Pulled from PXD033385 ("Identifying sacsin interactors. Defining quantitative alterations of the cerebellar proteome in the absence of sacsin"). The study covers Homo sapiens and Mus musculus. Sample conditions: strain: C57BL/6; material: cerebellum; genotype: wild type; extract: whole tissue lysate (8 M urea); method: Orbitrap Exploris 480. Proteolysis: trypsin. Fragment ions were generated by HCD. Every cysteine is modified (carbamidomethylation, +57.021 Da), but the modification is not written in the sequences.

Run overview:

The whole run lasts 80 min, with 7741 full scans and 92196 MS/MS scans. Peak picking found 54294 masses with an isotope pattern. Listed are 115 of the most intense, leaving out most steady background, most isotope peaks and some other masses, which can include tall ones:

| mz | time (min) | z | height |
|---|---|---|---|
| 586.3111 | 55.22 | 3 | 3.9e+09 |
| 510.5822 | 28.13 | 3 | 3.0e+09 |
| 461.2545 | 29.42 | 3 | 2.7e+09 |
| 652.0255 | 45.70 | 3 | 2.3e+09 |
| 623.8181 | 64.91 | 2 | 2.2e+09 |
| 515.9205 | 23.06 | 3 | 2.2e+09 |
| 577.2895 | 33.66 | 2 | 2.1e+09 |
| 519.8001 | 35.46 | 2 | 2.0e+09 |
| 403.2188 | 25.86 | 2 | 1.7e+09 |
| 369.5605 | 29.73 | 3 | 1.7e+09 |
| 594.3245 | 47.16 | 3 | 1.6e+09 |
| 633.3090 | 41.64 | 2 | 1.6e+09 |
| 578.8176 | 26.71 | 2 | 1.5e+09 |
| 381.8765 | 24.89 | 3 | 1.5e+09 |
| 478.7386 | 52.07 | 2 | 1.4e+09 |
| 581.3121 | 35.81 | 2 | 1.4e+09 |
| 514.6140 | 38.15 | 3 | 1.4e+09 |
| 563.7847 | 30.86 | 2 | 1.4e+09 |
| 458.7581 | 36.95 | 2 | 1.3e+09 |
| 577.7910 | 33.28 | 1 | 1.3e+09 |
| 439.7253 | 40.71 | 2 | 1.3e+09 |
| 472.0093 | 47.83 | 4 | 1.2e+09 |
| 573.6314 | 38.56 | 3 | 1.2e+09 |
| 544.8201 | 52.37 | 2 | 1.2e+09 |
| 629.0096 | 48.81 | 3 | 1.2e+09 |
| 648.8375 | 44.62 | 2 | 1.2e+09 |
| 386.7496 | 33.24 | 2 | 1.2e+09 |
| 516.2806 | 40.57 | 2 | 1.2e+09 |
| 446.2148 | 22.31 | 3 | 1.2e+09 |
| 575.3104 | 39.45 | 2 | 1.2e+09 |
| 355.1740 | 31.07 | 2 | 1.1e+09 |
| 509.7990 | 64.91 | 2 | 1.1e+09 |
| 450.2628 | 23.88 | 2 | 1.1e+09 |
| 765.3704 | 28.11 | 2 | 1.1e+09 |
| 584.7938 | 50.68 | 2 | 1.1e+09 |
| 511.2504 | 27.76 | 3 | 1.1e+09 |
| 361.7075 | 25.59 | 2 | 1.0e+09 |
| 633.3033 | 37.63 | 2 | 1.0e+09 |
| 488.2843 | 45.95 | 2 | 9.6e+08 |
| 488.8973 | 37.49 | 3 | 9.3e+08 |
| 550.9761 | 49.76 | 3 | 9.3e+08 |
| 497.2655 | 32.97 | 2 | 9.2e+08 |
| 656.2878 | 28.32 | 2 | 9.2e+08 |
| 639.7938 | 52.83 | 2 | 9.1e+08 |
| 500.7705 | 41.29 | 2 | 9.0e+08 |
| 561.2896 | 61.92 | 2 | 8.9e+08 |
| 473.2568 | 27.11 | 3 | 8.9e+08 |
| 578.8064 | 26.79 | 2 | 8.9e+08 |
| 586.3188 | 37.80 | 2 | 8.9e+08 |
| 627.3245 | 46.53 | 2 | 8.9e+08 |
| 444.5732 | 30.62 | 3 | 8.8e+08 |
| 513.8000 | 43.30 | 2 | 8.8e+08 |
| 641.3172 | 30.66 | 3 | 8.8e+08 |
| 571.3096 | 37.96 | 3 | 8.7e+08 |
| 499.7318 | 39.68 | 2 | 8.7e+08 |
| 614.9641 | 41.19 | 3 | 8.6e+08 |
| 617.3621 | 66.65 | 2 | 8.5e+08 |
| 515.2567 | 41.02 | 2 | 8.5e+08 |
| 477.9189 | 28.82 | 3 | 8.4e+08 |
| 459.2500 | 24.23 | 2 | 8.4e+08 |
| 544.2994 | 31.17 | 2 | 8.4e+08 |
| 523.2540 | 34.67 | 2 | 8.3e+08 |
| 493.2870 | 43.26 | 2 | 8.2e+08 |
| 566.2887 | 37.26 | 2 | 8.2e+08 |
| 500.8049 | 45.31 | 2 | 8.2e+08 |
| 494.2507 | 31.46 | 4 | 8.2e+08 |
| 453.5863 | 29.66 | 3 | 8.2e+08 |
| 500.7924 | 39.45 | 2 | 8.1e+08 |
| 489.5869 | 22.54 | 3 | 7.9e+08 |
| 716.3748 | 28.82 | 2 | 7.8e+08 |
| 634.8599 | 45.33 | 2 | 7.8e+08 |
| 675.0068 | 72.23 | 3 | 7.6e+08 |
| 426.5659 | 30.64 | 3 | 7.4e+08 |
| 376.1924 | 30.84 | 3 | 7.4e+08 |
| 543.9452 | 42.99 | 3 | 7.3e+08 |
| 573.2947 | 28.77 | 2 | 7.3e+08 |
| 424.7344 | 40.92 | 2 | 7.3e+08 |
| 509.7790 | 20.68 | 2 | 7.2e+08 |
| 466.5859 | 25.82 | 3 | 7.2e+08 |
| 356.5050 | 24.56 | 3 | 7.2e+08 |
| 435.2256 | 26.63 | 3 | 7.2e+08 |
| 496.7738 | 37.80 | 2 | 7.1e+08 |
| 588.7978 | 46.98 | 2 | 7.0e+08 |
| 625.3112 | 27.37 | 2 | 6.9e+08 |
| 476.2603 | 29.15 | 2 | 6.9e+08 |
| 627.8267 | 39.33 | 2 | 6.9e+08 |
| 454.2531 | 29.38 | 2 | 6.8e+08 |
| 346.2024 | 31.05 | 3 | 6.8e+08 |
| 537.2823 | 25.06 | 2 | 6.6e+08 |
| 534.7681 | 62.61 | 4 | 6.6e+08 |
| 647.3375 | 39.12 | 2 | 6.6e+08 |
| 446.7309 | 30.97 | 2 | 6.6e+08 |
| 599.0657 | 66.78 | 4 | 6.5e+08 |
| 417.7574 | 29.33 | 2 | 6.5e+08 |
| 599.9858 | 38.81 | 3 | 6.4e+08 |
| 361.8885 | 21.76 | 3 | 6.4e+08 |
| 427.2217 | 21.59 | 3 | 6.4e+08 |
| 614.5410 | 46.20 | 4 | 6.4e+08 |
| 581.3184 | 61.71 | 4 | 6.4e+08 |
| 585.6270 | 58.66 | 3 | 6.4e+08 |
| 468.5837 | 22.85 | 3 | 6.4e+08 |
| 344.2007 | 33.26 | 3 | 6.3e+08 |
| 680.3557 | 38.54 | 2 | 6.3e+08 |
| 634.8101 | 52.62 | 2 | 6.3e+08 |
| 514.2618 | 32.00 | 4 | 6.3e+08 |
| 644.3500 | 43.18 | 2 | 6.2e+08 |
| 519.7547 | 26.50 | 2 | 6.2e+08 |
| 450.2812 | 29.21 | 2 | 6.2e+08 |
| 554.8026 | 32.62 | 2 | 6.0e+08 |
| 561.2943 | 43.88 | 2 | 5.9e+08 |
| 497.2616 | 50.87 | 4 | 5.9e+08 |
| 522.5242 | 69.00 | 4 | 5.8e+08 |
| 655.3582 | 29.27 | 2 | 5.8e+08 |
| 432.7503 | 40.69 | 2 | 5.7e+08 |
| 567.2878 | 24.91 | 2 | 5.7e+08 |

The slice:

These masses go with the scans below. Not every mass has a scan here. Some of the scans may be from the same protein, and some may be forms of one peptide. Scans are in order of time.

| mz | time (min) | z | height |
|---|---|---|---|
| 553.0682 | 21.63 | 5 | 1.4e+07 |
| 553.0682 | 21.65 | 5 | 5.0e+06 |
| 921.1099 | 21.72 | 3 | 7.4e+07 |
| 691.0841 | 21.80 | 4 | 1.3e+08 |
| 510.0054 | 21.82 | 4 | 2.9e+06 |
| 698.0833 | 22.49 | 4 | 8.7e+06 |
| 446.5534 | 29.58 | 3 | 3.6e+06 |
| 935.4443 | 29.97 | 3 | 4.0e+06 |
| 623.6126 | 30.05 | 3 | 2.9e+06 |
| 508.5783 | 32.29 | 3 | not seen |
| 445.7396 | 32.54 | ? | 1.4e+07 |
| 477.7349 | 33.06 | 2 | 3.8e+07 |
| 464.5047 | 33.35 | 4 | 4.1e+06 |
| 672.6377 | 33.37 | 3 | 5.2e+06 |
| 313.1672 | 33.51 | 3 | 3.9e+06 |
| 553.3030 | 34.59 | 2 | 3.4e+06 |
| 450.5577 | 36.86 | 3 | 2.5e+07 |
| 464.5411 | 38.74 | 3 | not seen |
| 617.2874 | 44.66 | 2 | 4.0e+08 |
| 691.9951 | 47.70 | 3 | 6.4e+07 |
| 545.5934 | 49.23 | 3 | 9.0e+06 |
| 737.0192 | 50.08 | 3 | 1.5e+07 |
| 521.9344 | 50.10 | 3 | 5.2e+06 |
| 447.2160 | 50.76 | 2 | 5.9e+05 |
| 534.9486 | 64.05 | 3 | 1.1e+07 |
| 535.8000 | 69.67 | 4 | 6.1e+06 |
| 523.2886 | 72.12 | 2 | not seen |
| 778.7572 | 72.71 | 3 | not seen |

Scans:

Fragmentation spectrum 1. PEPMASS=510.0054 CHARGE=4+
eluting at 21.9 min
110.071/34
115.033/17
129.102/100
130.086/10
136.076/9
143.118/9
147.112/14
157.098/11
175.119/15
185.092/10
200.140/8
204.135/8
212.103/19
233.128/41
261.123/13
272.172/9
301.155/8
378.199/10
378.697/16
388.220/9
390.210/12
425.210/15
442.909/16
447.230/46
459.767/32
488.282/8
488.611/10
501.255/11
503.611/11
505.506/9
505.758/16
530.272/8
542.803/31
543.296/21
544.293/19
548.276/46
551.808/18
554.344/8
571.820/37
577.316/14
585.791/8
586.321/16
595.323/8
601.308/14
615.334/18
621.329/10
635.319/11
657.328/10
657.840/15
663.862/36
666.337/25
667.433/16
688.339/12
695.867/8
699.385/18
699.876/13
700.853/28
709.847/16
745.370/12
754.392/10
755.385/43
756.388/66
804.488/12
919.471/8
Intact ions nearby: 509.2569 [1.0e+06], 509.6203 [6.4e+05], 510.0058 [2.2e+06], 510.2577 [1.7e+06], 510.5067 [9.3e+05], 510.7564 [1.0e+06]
Ranked matches:
  RVLGQLHGGPSSCS(-h2o)ATGTNR 45%
  RVLGQLHGGPS(-h2o)SCSATGTNR 20%
  RVLGQLHGGPSS(-h2o)CSATGTNR 20%
  anything else 15%
Same sequence; the site is what is uncertain.
Protein: Protease 1 (P15636, Achromobacter lyticus), a common contaminant
Fragment annotation, assuming the first: 110.071 = imm. H | 175.119 = y1 | 212.103 = GGP internal | 301.155 = y6-H2O++ | 390.210 = y3 | 447.230 = y4 | 459.767 = b9++ | 505.506 = precursor-H2O++++ | 505.758 = precursor-NH3++++ | 530.272 = y5-H2O | 542.803 = b11-H2O++ | 543.296 = b11-NH3++ | 548.276 = y5 | 551.808 = b11++ | 554.344 = b5 | 586.321 = b12-H2O++ | 595.323 = b12++ | 601.308 = y6-H2O | 666.337 = b13-H2O++ | 667.433 = b6 | 688.339 = y7 | 700.853 = b14-H2O++ | 709.847 = b14++ | 745.370 = b15++ | 804.488 = b7

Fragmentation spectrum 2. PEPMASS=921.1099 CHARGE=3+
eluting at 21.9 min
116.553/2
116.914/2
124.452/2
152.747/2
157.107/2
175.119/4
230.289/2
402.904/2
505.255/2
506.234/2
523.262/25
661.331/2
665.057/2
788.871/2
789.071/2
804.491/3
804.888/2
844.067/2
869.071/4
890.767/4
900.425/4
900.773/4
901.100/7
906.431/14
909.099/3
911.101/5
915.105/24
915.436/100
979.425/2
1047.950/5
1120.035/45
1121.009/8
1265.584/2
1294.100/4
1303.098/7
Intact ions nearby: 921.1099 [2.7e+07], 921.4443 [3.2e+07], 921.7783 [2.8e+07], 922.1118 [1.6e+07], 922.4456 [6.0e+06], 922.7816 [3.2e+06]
Ranked matches:
  RVLGQLHGGPSSCSATGTNRSDQYGR 90%
Protein: Protease 1 (P15636, Achromobacter lyticus), a common contaminant
Fragment annotation: 157.107 = y1-H2O | 175.119 = y1 | 505.255 = y4-H2O | 506.234 = y4-NH3 | 523.262 = y4 | 804.491 = b7 | 804.888 = b16++ | 869.071 = y25+++ | 915.105 = precursor-H2O+++ | 915.436 = precursor-NH3+++ | 979.425 = y19++ | 1047.950 = y20++ | 1120.035 = b22++ | 1265.584 = b24++ | 1294.100 = b25++ | 1303.098 = y25++

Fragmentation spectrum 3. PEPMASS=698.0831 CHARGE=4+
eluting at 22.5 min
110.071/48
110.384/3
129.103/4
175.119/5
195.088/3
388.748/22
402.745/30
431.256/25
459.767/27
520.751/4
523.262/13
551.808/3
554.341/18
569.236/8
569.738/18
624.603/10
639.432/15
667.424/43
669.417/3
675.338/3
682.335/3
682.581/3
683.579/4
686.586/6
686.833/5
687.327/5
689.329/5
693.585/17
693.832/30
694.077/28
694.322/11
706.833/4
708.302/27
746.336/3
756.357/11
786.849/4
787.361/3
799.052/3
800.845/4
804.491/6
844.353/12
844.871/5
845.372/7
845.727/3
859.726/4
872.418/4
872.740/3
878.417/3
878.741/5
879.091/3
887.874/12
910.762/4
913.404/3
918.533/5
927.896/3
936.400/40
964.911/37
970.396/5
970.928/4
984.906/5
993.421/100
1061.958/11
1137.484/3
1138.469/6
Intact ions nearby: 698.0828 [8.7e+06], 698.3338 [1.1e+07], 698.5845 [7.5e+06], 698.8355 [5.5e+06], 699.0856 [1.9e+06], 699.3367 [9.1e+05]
Ranked matches:
  RVLGQLHGGPSS(fo)CSATGTNRSDQYGR 50%
  RVLGQLHGGPSSCS(fo)ATGTNRSDQYGR 15%
  RVLGQLHGGPSSCSATGTNRS(fo)DQYGR 15%
  RVLGQLHGGPSSCSAT(fo)GTNRSDQYGR 5%
  anything else 15%
Same sequence; the site is what is uncertain.
Protein: Protease 1 (P15636, Achromobacter lyticus), a common contaminant, if the peptide is right
Fragment annotation, assuming the first: 110.071 = imm. H | 175.119 = y1 | 195.088 = HG internal | 402.745 = b7++ | 431.256 = b8++ | 459.767 = b9++ | 523.262 = y4 | 551.808 = b11++ | 554.341 = b5 | 624.603 = y17+++ | 639.432 = a6 | 667.424 = b6 | 693.585 = precursor-H2O++++ | 693.832 = precursor-NH3++++ | 694.077 = precursor-NH3++++ M+1 | 694.322 = precursor-NH3++++ M+2 | 706.833 = y13++ | 708.302 = y20+++ | 756.357 = b22+++ | 786.849 = y14++ | 799.052 = b23+++ | 804.491 = b7 | 844.353 = y15++ | 878.417 = y25+++ | 887.874 = y16++ | 918.533 = b9 | 927.896 = y17-NH3++ | 936.400 = y17++ | 964.911 = y18++ | 984.906 = y19-NH3++ | 993.421 = y19++ | 1061.958 = y20++

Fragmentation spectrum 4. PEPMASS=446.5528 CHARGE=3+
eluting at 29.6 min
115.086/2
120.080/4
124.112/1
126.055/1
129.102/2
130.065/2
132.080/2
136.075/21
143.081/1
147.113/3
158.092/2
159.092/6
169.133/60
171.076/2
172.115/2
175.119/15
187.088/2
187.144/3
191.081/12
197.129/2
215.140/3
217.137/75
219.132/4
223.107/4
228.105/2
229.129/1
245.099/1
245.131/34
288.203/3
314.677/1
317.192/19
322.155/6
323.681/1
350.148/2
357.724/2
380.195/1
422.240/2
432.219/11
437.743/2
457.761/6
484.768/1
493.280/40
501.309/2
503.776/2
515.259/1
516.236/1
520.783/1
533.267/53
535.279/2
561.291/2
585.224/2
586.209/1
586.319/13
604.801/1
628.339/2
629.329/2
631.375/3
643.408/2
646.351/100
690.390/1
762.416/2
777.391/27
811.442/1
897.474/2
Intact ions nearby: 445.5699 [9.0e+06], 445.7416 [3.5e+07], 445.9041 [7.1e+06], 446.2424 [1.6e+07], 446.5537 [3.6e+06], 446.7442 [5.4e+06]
Ranked matches:
  ESDDRFSNVIR 90%
Protein: Protein furry homolog (Fry, E9Q8I9)
Fragment annotation: 120.080 = imm. F | 158.092 = y1-NH3 | 175.119 = y1 | 288.203 = y2 | 437.743 = y7-NH3++ | 501.309 = y4 | 503.776 = y8++ | 561.291 = y9++ | 585.224 = b5-H2O | 586.209 = b5-NH3 | 604.801 = y10++

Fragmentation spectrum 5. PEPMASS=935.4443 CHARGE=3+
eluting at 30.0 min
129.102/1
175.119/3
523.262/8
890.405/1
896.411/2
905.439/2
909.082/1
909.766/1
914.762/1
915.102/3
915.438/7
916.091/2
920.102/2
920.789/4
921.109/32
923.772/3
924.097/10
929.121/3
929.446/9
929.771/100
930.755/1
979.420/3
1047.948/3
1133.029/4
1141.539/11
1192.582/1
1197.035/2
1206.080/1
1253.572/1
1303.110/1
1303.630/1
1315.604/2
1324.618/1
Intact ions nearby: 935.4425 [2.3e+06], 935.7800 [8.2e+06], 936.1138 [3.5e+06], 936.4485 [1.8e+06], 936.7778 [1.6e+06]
Ranked matches:
  (carb)-RVLGQLHGGPSSCSATGTNRSDQYGR 35%
  anything else 65%
Protein: Protease 1 (P15636, Achromobacter lyticus), a common contaminant, if the peptide is right
Fragment annotation: 175.119 = y1 | 523.262 = y4 | 905.439 = b18++ | 929.446 = precursor-H2O+++ | 929.771 = precursor-NH3+++ | 979.420 = y19++ | 1047.948 = y20++ | 1133.029 = b22-NH3++ | 1141.539 = b22++ | 1197.035 = y23++ | 1253.572 = y24++ | 1303.110 = y25++ | 1315.604 = b25++

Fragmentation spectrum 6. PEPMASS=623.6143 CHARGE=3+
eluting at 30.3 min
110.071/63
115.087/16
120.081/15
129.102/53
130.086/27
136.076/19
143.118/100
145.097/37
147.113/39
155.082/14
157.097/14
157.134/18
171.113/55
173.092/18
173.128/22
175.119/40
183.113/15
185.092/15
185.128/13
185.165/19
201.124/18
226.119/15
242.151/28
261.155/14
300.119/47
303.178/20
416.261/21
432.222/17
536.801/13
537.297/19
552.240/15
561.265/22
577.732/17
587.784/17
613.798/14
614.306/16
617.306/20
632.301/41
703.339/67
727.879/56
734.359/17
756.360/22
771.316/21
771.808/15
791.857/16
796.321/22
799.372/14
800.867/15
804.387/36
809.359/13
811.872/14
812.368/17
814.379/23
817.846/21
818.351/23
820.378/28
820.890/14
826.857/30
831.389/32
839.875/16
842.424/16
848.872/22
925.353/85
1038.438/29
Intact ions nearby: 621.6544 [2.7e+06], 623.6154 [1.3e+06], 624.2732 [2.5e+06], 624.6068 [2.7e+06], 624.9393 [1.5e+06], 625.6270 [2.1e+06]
Ranked matches:
  VDAHEEDELQAAEEQR 99%
Protein: Coiled-coil domain-containing protein 93 (Ccdc93, Q7TQK5)
Fragment annotation: 110.071 = imm. H | 175.119 = y1 | 303.178 = y2 | 432.222 = y3 | 552.240 = b5 | 561.265 = y4 | 632.301 = y5 | 703.339 = y6 | 796.321 = b7 | 814.379 = y7-NH3 | 831.389 = y7 | 925.353 = b8 | 1038.438 = b9

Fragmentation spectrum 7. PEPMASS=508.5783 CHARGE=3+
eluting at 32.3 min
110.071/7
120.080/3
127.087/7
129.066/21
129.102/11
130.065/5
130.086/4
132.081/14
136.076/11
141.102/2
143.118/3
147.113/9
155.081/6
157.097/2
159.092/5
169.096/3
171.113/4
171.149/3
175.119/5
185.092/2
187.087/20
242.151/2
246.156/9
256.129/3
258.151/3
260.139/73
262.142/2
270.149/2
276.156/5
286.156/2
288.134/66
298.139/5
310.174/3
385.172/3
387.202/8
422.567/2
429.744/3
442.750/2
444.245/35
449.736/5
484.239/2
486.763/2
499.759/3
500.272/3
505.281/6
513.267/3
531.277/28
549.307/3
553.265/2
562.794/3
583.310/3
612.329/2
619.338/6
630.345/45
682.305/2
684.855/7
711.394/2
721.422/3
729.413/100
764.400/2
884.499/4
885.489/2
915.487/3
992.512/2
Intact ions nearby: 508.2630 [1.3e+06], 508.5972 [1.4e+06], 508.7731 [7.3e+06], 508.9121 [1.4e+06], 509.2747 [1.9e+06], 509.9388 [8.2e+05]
Ranked matches:
  LQTELEQEYQDK 50%
  anything else 50%
Protein: 1-phosphatidylinositol 4,5-bisphosphate phosphodiesterase beta-1 (Plcb1, Q9Z1B3), if the peptide is right
Fragment annotation: 129.102 = y1-H2O | 130.086 = y1-NH3 | 136.076 = imm. Y | 147.113 = y1 | 187.087 = y3-NH3++ | 242.151 = b2 | 262.142 = y2 | 553.265 = y4 | 682.305 = y5
Looks chimeric with: TWVVSPAEK (2+, m/z 508.77): 276.156 = y2 | 288.134 = b2 | 387.202 = b3 | 444.245 = y4 | 531.277 = y5 | 630.345 = y6 | 729.413 = y7

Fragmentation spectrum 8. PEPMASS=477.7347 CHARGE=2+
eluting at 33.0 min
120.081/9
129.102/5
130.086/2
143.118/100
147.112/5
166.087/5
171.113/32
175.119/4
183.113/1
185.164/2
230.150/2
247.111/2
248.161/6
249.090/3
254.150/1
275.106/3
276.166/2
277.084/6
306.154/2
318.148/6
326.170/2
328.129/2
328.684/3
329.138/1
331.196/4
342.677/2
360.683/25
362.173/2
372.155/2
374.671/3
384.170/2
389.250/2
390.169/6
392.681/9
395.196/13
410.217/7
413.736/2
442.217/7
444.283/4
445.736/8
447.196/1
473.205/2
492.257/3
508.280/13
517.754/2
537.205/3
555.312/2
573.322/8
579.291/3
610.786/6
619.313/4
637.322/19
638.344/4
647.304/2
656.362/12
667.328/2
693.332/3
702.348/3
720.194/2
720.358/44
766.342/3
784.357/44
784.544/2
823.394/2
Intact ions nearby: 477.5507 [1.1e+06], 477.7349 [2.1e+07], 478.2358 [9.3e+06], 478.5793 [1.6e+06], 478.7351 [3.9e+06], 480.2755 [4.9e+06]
Ranked matches:
  AVM(ox)EIM(ox)TK 99%
Protein: Endophilin-A1 (Sh3gl2, Q62420)
Fragment annotation: 129.102 = y1-H2O | 130.086 = y1-NH3 | 143.118 = a2 | 147.112 = y1 | 171.113 = b2 | 230.150 = y2-H2O | 247.111 = VM(ox) internal | 248.161 = y2 | 249.090 = M(ox)T internal | 254.150 = b3-CH4SO | 277.084 = M(ox)E internal | 318.148 = b3 | 331.196 = y3-CH4SO | 360.683 = y6-CH4SO++ | 362.173 = IM(ox)T internal | 384.170 = y6-NH3++ | 390.169 = M(ox)EI internal | 392.681 = y6++ | 395.196 = y3 | 410.217 = y7-CH4SO++ | 442.217 = y7++ | 444.283 = y4-CH4SO | 445.736 = precursor-CH4SO++ | 508.280 = y4 | 537.205 = M(ox)EIM(ox) internal | 573.322 = y5-CH4SO | 619.313 = y5-H2O | 637.322 = y5 | 720.358 = y6-CH4SO | 766.342 = y6-H2O | 784.357 = y6

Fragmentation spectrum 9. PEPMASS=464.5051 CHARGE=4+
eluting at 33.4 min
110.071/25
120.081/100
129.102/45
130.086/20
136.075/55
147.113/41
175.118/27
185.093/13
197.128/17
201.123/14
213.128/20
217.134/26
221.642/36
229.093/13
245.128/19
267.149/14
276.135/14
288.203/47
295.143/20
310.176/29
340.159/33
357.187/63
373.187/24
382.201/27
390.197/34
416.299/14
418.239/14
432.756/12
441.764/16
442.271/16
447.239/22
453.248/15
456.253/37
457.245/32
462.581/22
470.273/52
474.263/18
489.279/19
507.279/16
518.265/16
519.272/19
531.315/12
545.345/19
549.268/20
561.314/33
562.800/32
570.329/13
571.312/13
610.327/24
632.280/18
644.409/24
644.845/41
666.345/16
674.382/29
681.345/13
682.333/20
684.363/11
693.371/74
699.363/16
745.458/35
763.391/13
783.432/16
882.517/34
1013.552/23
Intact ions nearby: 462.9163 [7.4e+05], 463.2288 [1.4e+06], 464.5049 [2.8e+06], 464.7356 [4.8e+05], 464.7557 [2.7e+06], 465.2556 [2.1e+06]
Ranked matches:
  KNNIPFQMHTVELRK 99%
Protein: Glutathione S-transferase theta-1 (Gstt1, Q64471)
Fragment annotation: 110.071 = imm. H | 120.081 = imm. F | 129.102 = y1-H2O | 130.086 = y1-NH3 | 147.113 = y1 | 201.123 = TV internal | 217.134 = PF-CO internal | 229.093 = NN internal | 245.128 = PF internal | 276.135 = FQ internal | 340.159 = b3-NH3 | 357.187 = b3 | 373.187 = PFQ internal | 416.299 = y3 | 432.756 = y7-H2O++ | 441.764 = y7++ | 453.248 = b4-NH3 | 462.581 = y11+++ | 470.273 = b4 | 507.279 = y8++ | 518.265 = b13+++ | 545.345 = y4 | 562.800 = y9-NH3++ | 571.312 = y9++ | 644.409 = y5 | 644.845 = y10++ | 684.363 = y11-H2O++ | 693.371 = y11++ | 745.458 = y6 | 882.517 = y7 | 1013.552 = y8

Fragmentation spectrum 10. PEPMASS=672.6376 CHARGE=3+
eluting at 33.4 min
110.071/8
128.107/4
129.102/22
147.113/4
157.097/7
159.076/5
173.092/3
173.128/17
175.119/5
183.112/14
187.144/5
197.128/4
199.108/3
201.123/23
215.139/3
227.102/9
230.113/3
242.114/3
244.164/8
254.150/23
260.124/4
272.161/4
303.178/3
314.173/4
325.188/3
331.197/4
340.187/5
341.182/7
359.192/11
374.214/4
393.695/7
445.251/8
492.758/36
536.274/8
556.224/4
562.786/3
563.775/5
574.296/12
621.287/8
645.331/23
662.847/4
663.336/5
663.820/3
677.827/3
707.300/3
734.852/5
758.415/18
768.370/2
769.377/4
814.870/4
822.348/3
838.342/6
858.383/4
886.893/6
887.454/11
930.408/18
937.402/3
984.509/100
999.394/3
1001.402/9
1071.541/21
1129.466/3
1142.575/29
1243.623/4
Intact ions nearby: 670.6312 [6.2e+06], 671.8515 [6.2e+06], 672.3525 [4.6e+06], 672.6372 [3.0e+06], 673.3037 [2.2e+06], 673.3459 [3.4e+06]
Ranked matches:
  GVSGSCNIDVVCPEGD(-h2o)GRR 15%
  GVSGSCNIDVVCPE(-h2o)GDGRR 15%
  anything else 70%
Same sequence; the site is what is uncertain.
Protein: Protease 1 (P15636, Achromobacter lyticus), a common contaminant, if the peptide is right
Fragment annotation, assuming the first: 129.102 = a2 | 157.097 = b2 | 175.119 = y1 | 563.775 = y10++ | 621.287 = y11++ | 677.827 = y12++ | 734.852 = y13++ | 768.370 = y7 | 814.870 = y14++ | 858.383 = y15++ | 886.893 = y16++ | 930.408 = y17++

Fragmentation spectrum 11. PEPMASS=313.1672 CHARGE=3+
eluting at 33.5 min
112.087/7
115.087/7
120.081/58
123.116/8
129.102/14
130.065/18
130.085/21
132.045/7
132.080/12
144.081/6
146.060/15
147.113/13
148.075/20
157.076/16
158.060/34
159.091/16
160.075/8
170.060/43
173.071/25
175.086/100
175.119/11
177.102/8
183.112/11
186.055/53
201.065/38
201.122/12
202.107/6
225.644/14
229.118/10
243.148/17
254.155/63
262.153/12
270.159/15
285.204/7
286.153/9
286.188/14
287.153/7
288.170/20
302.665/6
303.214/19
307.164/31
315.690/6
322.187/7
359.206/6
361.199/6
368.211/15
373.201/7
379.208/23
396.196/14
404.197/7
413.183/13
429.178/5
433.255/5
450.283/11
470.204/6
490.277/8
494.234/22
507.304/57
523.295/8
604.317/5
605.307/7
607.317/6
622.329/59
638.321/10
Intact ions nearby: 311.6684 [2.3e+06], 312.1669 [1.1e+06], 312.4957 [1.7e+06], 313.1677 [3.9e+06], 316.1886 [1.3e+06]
Ranked matches:
  W(ox)LDGFRK 90%
Protein: Cytochrome b-c1 complex subunit 7 (Uqcrb, Q9D855)
Fragment annotation: 112.087 = imm. R-NH3 | 120.081 = imm. F | 129.102 = y1-H2O | 130.085 = y1-NH3 | 147.113 = y1 | 159.091 = imm. W | 175.086 = a1 | 201.122 = LD-CO internal | 225.644 = y3++ | 229.118 = LD internal | 254.155 = y4++ | 285.204 = y2-H2O | 286.188 = y2-NH3 | 288.170 = a2 | 302.665 = y5-H2O++ | 303.214 = y2 | 307.164 = precursor-H2O+++ | 359.206 = y6-H2O++ | 361.199 = GFR internal | 368.211 = y6++ | 396.196 = b6++ | 413.183 = b3-H2O | 433.255 = y3-NH3 | 450.283 = y3 | 470.204 = b4-H2O | 490.277 = y4-NH3 | 507.304 = y4 | 604.317 = y5-H2O | 605.307 = y5-NH3 | 622.329 = y5

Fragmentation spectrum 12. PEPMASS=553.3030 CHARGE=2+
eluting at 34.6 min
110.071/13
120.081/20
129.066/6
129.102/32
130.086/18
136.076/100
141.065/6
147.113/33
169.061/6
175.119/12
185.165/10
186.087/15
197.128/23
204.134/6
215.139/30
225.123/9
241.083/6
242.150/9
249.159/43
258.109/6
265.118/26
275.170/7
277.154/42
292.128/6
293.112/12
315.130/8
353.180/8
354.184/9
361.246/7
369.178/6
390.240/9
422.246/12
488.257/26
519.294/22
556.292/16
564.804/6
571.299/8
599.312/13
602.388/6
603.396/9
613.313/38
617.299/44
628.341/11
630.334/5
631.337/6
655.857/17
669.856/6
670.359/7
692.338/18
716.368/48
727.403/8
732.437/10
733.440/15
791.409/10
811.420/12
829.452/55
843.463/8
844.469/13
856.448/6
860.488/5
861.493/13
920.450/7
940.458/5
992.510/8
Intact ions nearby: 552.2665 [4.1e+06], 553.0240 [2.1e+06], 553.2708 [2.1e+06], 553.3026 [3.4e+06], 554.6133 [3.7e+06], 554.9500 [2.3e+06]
Ranked matches:
  LYLVEGAQGR 99%
Protein: Ephrin-B3 (Efnb3, O35393)
Fragment annotation: 136.076 = imm. Y | 175.119 = y1 | 249.159 = a2 | 258.109 = EGA internal | 277.154 = b2 | 390.240 = b3 | 488.257 = y5 | 617.299 = y6 | 716.368 = y7 | 829.452 = y8 | 856.448 = b8-H2O | 992.510 = y9

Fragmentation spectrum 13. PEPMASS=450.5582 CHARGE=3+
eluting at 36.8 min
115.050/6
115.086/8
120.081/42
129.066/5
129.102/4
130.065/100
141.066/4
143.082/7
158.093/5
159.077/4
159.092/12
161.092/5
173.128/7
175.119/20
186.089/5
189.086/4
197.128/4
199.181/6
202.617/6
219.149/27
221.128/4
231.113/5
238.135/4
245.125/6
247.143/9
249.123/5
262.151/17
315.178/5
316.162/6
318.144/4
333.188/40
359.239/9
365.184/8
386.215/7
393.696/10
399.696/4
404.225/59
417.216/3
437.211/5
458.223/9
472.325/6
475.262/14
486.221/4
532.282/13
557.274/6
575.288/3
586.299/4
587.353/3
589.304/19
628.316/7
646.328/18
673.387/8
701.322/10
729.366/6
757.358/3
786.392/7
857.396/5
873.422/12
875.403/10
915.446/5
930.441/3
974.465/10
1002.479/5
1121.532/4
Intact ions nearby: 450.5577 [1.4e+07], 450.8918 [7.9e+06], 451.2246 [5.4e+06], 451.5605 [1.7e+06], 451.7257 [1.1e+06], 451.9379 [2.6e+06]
Ranked matches:
  VFTSWT(-h2o)GGGAAASR 90%
Protein: Protease 1 (P15636, Achromobacter lyticus), a common contaminant
Fragment annotation: 115.050 = GG internal | 115.086 = AA-CO internal | 120.081 = imm. F | 129.066 = GA internal | 141.066 = T(-h2o)G internal | 143.082 = AA internal | 158.093 = y1-NH3 | 159.077 = AS internal | 159.092 = imm. W | 161.092 = TS-CO internal | 175.119 = y1 | 186.089 = GGA internal | 189.086 = TS internal | 202.617 = y4++ | 219.149 = a2 | 221.128 = FT-CO internal | 231.113 = FT-H2O internal | 238.135 = y5++ | 245.125 = y2-NH3 | 247.143 = b2 | 249.123 = FT internal | 262.151 = y2 | 315.178 = y3-H2O | 316.162 = y3-NH3 | 333.188 = y3 | 365.184 = y9++ | 386.215 = y4-H2O | 404.225 = y4 | 417.216 = b4-H2O | 458.223 = y10++ | 475.262 = y5 | 532.282 = y6 | 589.304 = y7 | 628.316 = y8-H2O | 646.328 = y8 | 729.366 = y9 | 857.396 = b9-H2O | 875.403 = b9 | 915.446 = y10 | 1002.479 = y11

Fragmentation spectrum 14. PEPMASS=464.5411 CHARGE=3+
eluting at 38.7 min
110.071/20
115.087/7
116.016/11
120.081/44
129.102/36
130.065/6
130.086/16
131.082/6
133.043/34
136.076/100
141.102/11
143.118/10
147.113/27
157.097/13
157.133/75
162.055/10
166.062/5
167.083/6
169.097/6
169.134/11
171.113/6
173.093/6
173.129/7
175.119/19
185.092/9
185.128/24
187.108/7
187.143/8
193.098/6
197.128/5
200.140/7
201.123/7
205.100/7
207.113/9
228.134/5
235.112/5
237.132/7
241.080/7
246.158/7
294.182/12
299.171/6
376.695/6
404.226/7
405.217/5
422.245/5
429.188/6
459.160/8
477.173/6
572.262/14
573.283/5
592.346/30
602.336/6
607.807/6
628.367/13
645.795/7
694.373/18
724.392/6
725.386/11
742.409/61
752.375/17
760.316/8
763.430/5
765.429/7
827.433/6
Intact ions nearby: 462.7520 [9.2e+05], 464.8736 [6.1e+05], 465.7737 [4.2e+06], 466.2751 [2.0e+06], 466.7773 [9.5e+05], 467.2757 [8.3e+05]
Ranked matches:
  TGTCGYCGLQFK 99%
Protein: NADH dehydrogenase [ubiquinone] iron-sulfur protein 6, mitochondrial (Ndufs6, P52503)
Fragment annotation: 120.081 = imm. F | 129.102 = y1-H2O | 130.086 = y1-NH3 | 131.082 = a2 | 133.043 = imm. C(cam) | 136.076 = imm. Y | 147.113 = y1 | 294.182 = y2 | 299.171 = GLQ internal | 376.695 = y6++ | 405.217 = y3-NH3 | 422.245 = y3 | 459.160 = b5-H2O | 477.173 = b5 | 592.346 = y5 | 645.795 = y11++ | 752.375 = y6

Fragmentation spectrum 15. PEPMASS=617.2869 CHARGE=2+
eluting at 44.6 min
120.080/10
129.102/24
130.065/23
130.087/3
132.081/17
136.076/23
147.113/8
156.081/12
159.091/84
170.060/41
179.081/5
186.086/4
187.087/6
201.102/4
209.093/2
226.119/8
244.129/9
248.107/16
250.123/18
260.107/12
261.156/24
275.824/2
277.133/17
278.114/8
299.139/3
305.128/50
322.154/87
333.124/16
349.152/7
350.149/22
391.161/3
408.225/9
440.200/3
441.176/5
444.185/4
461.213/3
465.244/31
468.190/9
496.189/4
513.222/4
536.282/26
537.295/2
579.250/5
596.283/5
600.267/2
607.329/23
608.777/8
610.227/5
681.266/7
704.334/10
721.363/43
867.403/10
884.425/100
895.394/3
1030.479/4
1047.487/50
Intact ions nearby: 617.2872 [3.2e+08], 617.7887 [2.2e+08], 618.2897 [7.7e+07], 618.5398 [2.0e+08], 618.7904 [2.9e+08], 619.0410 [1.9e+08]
Ranked matches:
  WYYNAAGFNK 99%
Protein: Cytochrome b-c1 complex subunit 7 (Uqcrb, Q9D855)
Fragment annotation: 120.080 = imm. F | 129.102 = y1-H2O | 130.087 = y1-NH3 | 136.076 = imm. Y | 147.113 = y1 | 159.091 = imm. W | 186.086 = NA internal | 244.129 = y2-NH3 | 261.156 = y2 | 278.114 = YN internal | 322.154 = a2 | 349.152 = YNA internal | 350.149 = b2 | 408.225 = y3 | 441.176 = YYN internal | 465.244 = y4 | 536.282 = y5 | 607.329 = y6 | 608.777 = precursor-NH3++ | 610.227 = b4-NH3 | 681.266 = b5-NH3 | 704.334 = y7-NH3 | 721.363 = y7 | 867.403 = y8-NH3 | 884.425 = y8 | 1047.487 = y9

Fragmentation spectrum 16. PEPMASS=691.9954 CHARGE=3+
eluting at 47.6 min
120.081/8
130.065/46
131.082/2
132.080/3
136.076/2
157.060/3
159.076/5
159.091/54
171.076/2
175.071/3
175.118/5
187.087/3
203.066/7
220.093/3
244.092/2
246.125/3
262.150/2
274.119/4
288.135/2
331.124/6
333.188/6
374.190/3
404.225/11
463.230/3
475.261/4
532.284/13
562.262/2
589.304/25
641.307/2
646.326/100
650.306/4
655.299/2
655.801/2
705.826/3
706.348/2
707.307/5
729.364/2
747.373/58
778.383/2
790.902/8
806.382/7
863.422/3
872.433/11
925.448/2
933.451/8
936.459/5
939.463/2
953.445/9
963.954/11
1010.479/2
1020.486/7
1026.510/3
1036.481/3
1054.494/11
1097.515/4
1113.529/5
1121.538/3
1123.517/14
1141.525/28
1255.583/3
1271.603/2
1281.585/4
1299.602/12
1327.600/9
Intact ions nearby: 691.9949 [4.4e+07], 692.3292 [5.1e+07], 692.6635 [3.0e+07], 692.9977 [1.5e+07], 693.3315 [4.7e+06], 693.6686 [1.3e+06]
Against scan 13, the neutral mass is about 724.31 Da heavier. The peaks in common include scan 13's y1, y2, y3, y4, y5, y6, y7 and y8.
Ranked matches:
  SDQYGRVFTSWTGGGAAASR 99%
Protein: Protease 1 (P15636, Achromobacter lyticus), a common contaminant
Fragment annotation: 120.081 = imm. F | 131.082 = TG-CO internal | 136.076 = imm. Y | 159.076 = TG internal | 159.091 = imm. W | 175.071 = a2 | 175.118 = y1 | 203.066 = b2 | 244.092 = DQ internal | 246.125 = SW-CO internal | 262.150 = y2 | 274.119 = SW internal | 288.135 = WT internal | 331.124 = b3 | 333.188 = y3 | 374.190 = y9++ | 404.225 = y4 | 475.261 = y5 | 532.284 = y6 | 562.262 = b10-H2O++ | 589.304 = y7 | 646.326 = y8 | 655.299 = b11-H2O++ | 655.801 = b11-H2O++ M+1 | 705.826 = b12-H2O++ | 707.307 = b6 | 729.364 = y9-H2O | 747.373 = y9 | 778.383 = a7 | 790.902 = y16++ | 806.382 = b7 | 863.422 = y17-H2O++ | 872.433 = y17++ | 925.448 = a8 | 933.451 = y10 | 936.459 = y18++ | 953.445 = b8 | 1020.486 = y11 | 1036.481 = b9-H2O | 1054.494 = b9 | 1113.529 = a10 | 1121.538 = y12 | 1123.517 = b10-H2O | 1141.525 = b10 | 1299.602 = a11 | 1327.600 = b11

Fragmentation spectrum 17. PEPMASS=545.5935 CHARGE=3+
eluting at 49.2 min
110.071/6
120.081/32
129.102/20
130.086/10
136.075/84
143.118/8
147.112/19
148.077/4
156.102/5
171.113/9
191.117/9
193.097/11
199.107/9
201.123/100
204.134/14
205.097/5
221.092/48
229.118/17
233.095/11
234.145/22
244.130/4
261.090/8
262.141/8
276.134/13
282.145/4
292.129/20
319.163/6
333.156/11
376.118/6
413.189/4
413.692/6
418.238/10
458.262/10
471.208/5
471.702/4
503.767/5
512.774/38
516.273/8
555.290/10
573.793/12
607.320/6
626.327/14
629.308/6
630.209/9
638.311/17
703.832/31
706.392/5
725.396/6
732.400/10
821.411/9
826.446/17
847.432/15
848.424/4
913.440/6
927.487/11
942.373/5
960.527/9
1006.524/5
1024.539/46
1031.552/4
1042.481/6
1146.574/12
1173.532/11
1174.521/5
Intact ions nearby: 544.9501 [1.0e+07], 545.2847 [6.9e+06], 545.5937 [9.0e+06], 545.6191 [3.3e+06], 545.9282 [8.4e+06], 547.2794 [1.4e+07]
Ranked matches:
  DIMEDAIDNRLDSK 99%
Protein: Syntaxin-binding protein 3 (Stxbp3, Q60770)
Fragment annotation: 129.102 = y1-H2O | 130.086 = y1-NH3 | 147.112 = y1 | 201.123 = a2 | 229.118 = b2 | 234.145 = y2 | 376.118 = MED internal | 516.273 = y9++ | 573.793 = y10++ | 629.308 = y11-H2O++ | 638.311 = y11++ | 703.832 = y12++ | 732.400 = y6 | 847.432 = y7 | 1031.552 = y9 | 1146.574 = y10 | 1173.532 = b10
Looks chimeric with: YGAFGLPTTVAHVDGK (3+, m/z 544.95): 204.134 = y2 | 221.092 = b2 | 292.129 = b3 | 319.163 = y3 | 555.290 = y5 | 626.327 = y6 | 725.396 = y7 | 826.446 = y8 | 927.487 = y9 | 1024.539 = y10

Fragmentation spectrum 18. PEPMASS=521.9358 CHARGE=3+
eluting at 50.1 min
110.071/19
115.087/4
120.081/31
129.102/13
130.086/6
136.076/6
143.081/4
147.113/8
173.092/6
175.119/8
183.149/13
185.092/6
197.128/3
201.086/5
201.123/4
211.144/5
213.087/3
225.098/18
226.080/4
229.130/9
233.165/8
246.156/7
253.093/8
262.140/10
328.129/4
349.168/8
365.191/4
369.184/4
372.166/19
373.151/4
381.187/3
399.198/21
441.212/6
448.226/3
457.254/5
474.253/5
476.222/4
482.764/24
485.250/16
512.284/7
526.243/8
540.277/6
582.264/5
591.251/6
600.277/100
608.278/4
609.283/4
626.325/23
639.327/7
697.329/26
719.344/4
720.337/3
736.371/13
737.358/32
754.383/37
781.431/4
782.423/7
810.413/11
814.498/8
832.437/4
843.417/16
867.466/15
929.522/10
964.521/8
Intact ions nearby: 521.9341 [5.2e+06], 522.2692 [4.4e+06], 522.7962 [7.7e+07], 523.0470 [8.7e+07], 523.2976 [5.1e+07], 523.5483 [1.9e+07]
Ranked matches:
  QNFID(-h2o)PLQNLHDK 70%
  anything else 30%
Protein: Endophilin-A1 (Sh3gl2, Q62420), if the peptide is right
Fragment annotation: 110.071 = imm. H | 120.081 = imm. F | 129.102 = y1-H2O | 130.086 = y1-NH3 | 147.113 = y1 | 183.149 = PL-CO internal | 211.144 = PL internal | 225.098 = b2-H2O | 226.080 = b2-NH3 | 253.093 = HD internal | 262.140 = y2 | 365.191 = NLH internal | 369.184 = y6-NH3++ | 372.166 = b3-H2O | 373.151 = b3-NH3 | 381.187 = y3-H2O | 399.198 = y3 | 474.253 = y8-NH3++ | 482.764 = y8++ | 485.250 = b4-H2O | 512.284 = y4 | 582.264 = b5-H2O | 600.277 = b5 | 626.325 = y5 | 697.329 = b6 | 736.371 = y6-H2O | 737.358 = y6-NH3 | 754.383 = y6 | 782.423 = a7 | 810.413 = b7 | 867.466 = y7 | 964.521 = y8

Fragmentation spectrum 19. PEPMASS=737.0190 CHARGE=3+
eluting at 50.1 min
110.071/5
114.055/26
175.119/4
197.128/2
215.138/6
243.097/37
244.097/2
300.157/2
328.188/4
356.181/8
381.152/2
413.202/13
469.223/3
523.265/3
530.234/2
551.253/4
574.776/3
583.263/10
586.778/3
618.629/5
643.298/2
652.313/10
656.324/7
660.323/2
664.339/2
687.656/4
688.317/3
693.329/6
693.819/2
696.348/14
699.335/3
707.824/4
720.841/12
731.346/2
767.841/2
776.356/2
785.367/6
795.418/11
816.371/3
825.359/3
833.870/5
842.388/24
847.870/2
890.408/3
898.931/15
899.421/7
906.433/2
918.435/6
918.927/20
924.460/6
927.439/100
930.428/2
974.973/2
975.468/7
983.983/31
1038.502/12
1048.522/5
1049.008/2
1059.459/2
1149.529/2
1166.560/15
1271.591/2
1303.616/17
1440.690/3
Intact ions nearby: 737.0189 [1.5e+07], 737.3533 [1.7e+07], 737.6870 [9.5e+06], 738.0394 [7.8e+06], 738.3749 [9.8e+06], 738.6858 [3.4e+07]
Ranked matches:
  (ac)-AELGLNEHHQNEVINYMR 99%
Protein: Leucine zipper transcription factor-like protein 1 (Lztfl1, Q9JHQ5)
Fragment annotation: 110.071 = imm. H | 114.055 = b1 | 175.119 = y1 | 243.097 = b2 | 300.157 = ELG internal | 328.188 = a3 | 356.181 = b3 | 381.152 = NEH internal | 413.202 = b4 | 469.223 = y3 | 574.776 = y9-H2O++ | 583.263 = y4 | 618.629 = y15+++ | 643.298 = b11++ | 652.313 = y10++ | 656.324 = y16+++ | 696.348 = y5 | 699.335 = y17+++ | 707.824 = b12++ | 720.841 = y11++ | 731.346 = precursor-NH3+++ | 776.356 = y12-H2O++ | 785.367 = y12++ | 795.418 = y6 | 833.870 = y13-NH3++ | 842.388 = y13++ | 890.408 = y14-NH3++ | 898.931 = y14++ | 906.433 = b8 | 918.435 = y15-H2O++ | 918.927 = y15-NH3++ | 924.460 = y7 | 927.439 = y15++ | 974.973 = y16-H2O++ | 975.468 = y16-NH3++ | 983.983 = y16++ | 1038.502 = y8 | 1149.529 = y9-NH3 | 1166.560 = y9 | 1303.616 = y10 | 1440.690 = y11

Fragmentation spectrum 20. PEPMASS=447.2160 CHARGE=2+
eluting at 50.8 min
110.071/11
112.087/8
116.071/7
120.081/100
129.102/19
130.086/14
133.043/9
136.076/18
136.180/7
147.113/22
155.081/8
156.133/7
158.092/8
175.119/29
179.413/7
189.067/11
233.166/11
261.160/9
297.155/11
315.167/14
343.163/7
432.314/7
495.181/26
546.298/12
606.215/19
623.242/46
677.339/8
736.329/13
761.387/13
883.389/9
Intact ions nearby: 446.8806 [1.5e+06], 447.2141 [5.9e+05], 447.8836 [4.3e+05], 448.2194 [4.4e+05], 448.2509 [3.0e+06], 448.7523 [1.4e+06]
Ranked matches: unidentified

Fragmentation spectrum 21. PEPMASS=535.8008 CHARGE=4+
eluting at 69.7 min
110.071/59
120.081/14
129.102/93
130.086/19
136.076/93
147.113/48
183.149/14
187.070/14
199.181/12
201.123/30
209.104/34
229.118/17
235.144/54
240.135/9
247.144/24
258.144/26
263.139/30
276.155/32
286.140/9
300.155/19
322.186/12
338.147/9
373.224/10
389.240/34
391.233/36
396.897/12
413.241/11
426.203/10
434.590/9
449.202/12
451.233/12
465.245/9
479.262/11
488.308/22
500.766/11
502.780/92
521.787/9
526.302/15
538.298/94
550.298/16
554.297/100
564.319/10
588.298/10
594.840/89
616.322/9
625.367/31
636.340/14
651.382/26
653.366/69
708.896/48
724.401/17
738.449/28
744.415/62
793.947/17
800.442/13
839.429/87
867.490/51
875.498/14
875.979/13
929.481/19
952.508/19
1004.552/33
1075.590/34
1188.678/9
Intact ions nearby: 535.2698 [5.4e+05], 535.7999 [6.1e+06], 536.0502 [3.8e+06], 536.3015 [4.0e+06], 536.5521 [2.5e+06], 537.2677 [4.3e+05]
Ranked matches:
  KYVYVADILAHEIHVLEK 99%
Protein: Serum paraoxonase/arylesterase 2 (Pon2, Q62086)
Fragment annotation: 110.071 = imm. H | 129.102 = y1-H2O | 130.086 = y1-NH3 | 136.076 = imm. Y | 147.113 = y1 | 187.070 = AD internal | 201.123 = DI-CO internal | 209.104 = AH internal | 229.118 = DI internal | 235.144 = YV-CO internal | 258.144 = y2-H2O | 263.139 = YV internal | 276.155 = y2 | 286.140 = VAD internal | 300.155 = ADI internal | 322.186 = LAH internal | 338.147 = AHE internal | 373.224 = b3-H2O | 389.240 = y3 | 391.233 = b3 | 396.897 = y10+++ | 413.241 = ADIL internal | 426.203 = YVY internal | 434.590 = y11+++ | 449.202 = YVAD internal | 451.233 = LAHE internal | 479.262 = EIHV internal | 488.308 = y4 | 502.780 = y8++ | 526.302 = a4 | 538.298 = y9++ | 554.297 = b4 | 594.840 = y10++ | 625.367 = y5 | 636.340 = b5-NH3 | 651.382 = y11++ | 653.366 = b5 | 708.896 = y12++ | 724.401 = b6 | 738.449 = y6 | 744.415 = y13++ | 793.947 = y14++ | 839.429 = b7 | 867.490 = y7 | 952.508 = b8 | 1004.552 = y8 | 1075.590 = y9 | 1188.678 = y10

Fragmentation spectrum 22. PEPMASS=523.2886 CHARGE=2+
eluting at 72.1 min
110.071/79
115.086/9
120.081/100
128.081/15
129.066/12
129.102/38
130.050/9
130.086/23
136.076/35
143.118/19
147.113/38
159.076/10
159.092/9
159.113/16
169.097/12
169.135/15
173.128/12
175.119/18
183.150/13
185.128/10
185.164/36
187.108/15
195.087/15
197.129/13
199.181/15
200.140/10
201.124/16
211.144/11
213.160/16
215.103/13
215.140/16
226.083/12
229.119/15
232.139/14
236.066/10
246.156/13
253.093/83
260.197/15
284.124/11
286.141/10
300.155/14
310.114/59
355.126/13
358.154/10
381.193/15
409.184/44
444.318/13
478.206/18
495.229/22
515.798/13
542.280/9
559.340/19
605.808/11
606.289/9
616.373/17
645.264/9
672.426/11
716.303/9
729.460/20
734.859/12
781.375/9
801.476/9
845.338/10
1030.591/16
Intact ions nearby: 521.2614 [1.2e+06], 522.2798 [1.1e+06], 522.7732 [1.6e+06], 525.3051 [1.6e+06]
Ranked matches: unassigned

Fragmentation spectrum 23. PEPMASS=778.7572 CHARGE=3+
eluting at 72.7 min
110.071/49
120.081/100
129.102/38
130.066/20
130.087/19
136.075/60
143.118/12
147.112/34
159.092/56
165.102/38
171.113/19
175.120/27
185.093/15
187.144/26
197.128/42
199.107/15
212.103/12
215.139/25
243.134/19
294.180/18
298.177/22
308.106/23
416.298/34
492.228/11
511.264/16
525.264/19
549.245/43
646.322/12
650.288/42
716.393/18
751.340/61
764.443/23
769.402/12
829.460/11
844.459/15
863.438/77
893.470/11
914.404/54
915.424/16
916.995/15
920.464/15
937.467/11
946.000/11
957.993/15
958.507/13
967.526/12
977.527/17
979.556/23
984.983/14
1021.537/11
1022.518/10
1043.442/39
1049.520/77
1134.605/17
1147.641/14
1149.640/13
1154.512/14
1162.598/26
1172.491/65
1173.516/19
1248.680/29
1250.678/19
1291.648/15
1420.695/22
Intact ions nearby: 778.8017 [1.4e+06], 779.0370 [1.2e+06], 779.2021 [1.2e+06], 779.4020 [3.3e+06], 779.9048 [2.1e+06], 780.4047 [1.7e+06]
Ranked matches: no peptide assigned

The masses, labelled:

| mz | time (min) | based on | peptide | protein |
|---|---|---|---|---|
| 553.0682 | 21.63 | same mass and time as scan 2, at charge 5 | RVLGQLHGGPSSCSATGTNRSDQYGR | Protease 1 (P15636) of Achromobacter lyticus, a contaminant |
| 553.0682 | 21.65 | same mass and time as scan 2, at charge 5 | RVLGQLHGGPSSCSATGTNRSDQYGR | Protease 1 (P15636) of Achromobacter lyticus, a contaminant |
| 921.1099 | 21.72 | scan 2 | RVLGQLHGGPSSCSATGTNRSDQYGR | Protease 1 (P15636) of Achromobacter lyticus, a contaminant |
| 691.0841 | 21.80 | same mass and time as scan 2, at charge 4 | RVLGQLHGGPSSCSATGTNRSDQYGR | Protease 1 (P15636) of Achromobacter lyticus, a contaminant |
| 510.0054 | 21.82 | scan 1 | RVLGQLHGGPSSCS(-h2o)ATGTNR (site uncertain) | Protease 1 (P15636) of Achromobacter lyticus, a contaminant |
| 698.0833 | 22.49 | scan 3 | RVLGQLHGGPSS(fo)CSATGTNRSDQYGR (only a guess) | Protease 1 (P15636) of Achromobacter lyticus, a contaminant, if the peptide is right |
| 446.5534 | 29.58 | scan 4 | ESDDRFSNVIR | Fry |
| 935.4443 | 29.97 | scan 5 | (carb)-RVLGQLHGGPSSCSATGTNRSDQYGR (only a guess) | Protease 1 (P15636) of Achromobacter lyticus, a contaminant, if the peptide is right |
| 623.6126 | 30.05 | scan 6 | VDAHEEDELQAAEEQR | Ccdc93 |
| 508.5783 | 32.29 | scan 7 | LQTELEQEYQDK (uncertain) | Plcb1, if the peptide is right |
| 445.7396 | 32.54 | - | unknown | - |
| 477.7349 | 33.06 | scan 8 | AVM(ox)EIM(ox)TK | Sh3gl2 |
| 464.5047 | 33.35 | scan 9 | KNNIPFQMHTVELRK | Gstt1 |
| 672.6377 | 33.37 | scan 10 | GVSGSCNIDVVCPEGD(-h2o)GRR (only a guess) | Protease 1 (P15636) of Achromobacter lyticus, a contaminant, if the peptide is right |
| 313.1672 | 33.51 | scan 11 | W(ox)LDGFRK | Uqcrb |
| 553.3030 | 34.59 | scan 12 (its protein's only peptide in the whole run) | LYLVEGAQGR | Efnb3 (rests on one peptide) |
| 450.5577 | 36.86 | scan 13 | VFTSWT(-h2o)GGGAAASR | Protease 1 (P15636) of Achromobacter lyticus, a contaminant |
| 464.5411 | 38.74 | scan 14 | TGTCGYCGLQFK | Ndufs6 |
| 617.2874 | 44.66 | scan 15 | WYYNAAGFNK | Uqcrb |
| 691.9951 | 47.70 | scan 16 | SDQYGRVFTSWTGGGAAASR | Protease 1 (P15636) of Achromobacter lyticus, a contaminant |
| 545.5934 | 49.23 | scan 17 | DIMEDAIDNRLDSK | Stxbp3 |
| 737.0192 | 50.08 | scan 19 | (ac)-AELGLNEHHQNEVINYMR | Lztfl1 |
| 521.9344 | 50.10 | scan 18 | QNFID(-h2o)PLQNLHDK (uncertain) | Sh3gl2, if the peptide is right |
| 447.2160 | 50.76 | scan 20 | unknown | - |
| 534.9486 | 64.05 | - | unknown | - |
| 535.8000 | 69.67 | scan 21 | KYVYVADILAHEIHVLEK | Pon2 |
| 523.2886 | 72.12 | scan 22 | unknown | - |
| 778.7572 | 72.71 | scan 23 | unknown | - |

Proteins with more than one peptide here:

- Scans 1, 2, 13 and 16: 4 peptides of Protease 1 (P15636, Achromobacter lyticus), a common contaminant. These scans cover residues 409-448 of its 653 residues. Scans 3, 5 and 10 may belong here too.
- Scans 11 and 15: 2 peptides of Cytochrome b-c1 complex subunit 7 (Uqcrb, Q9D855). These scans cover residues 13-29 of its 111 residues.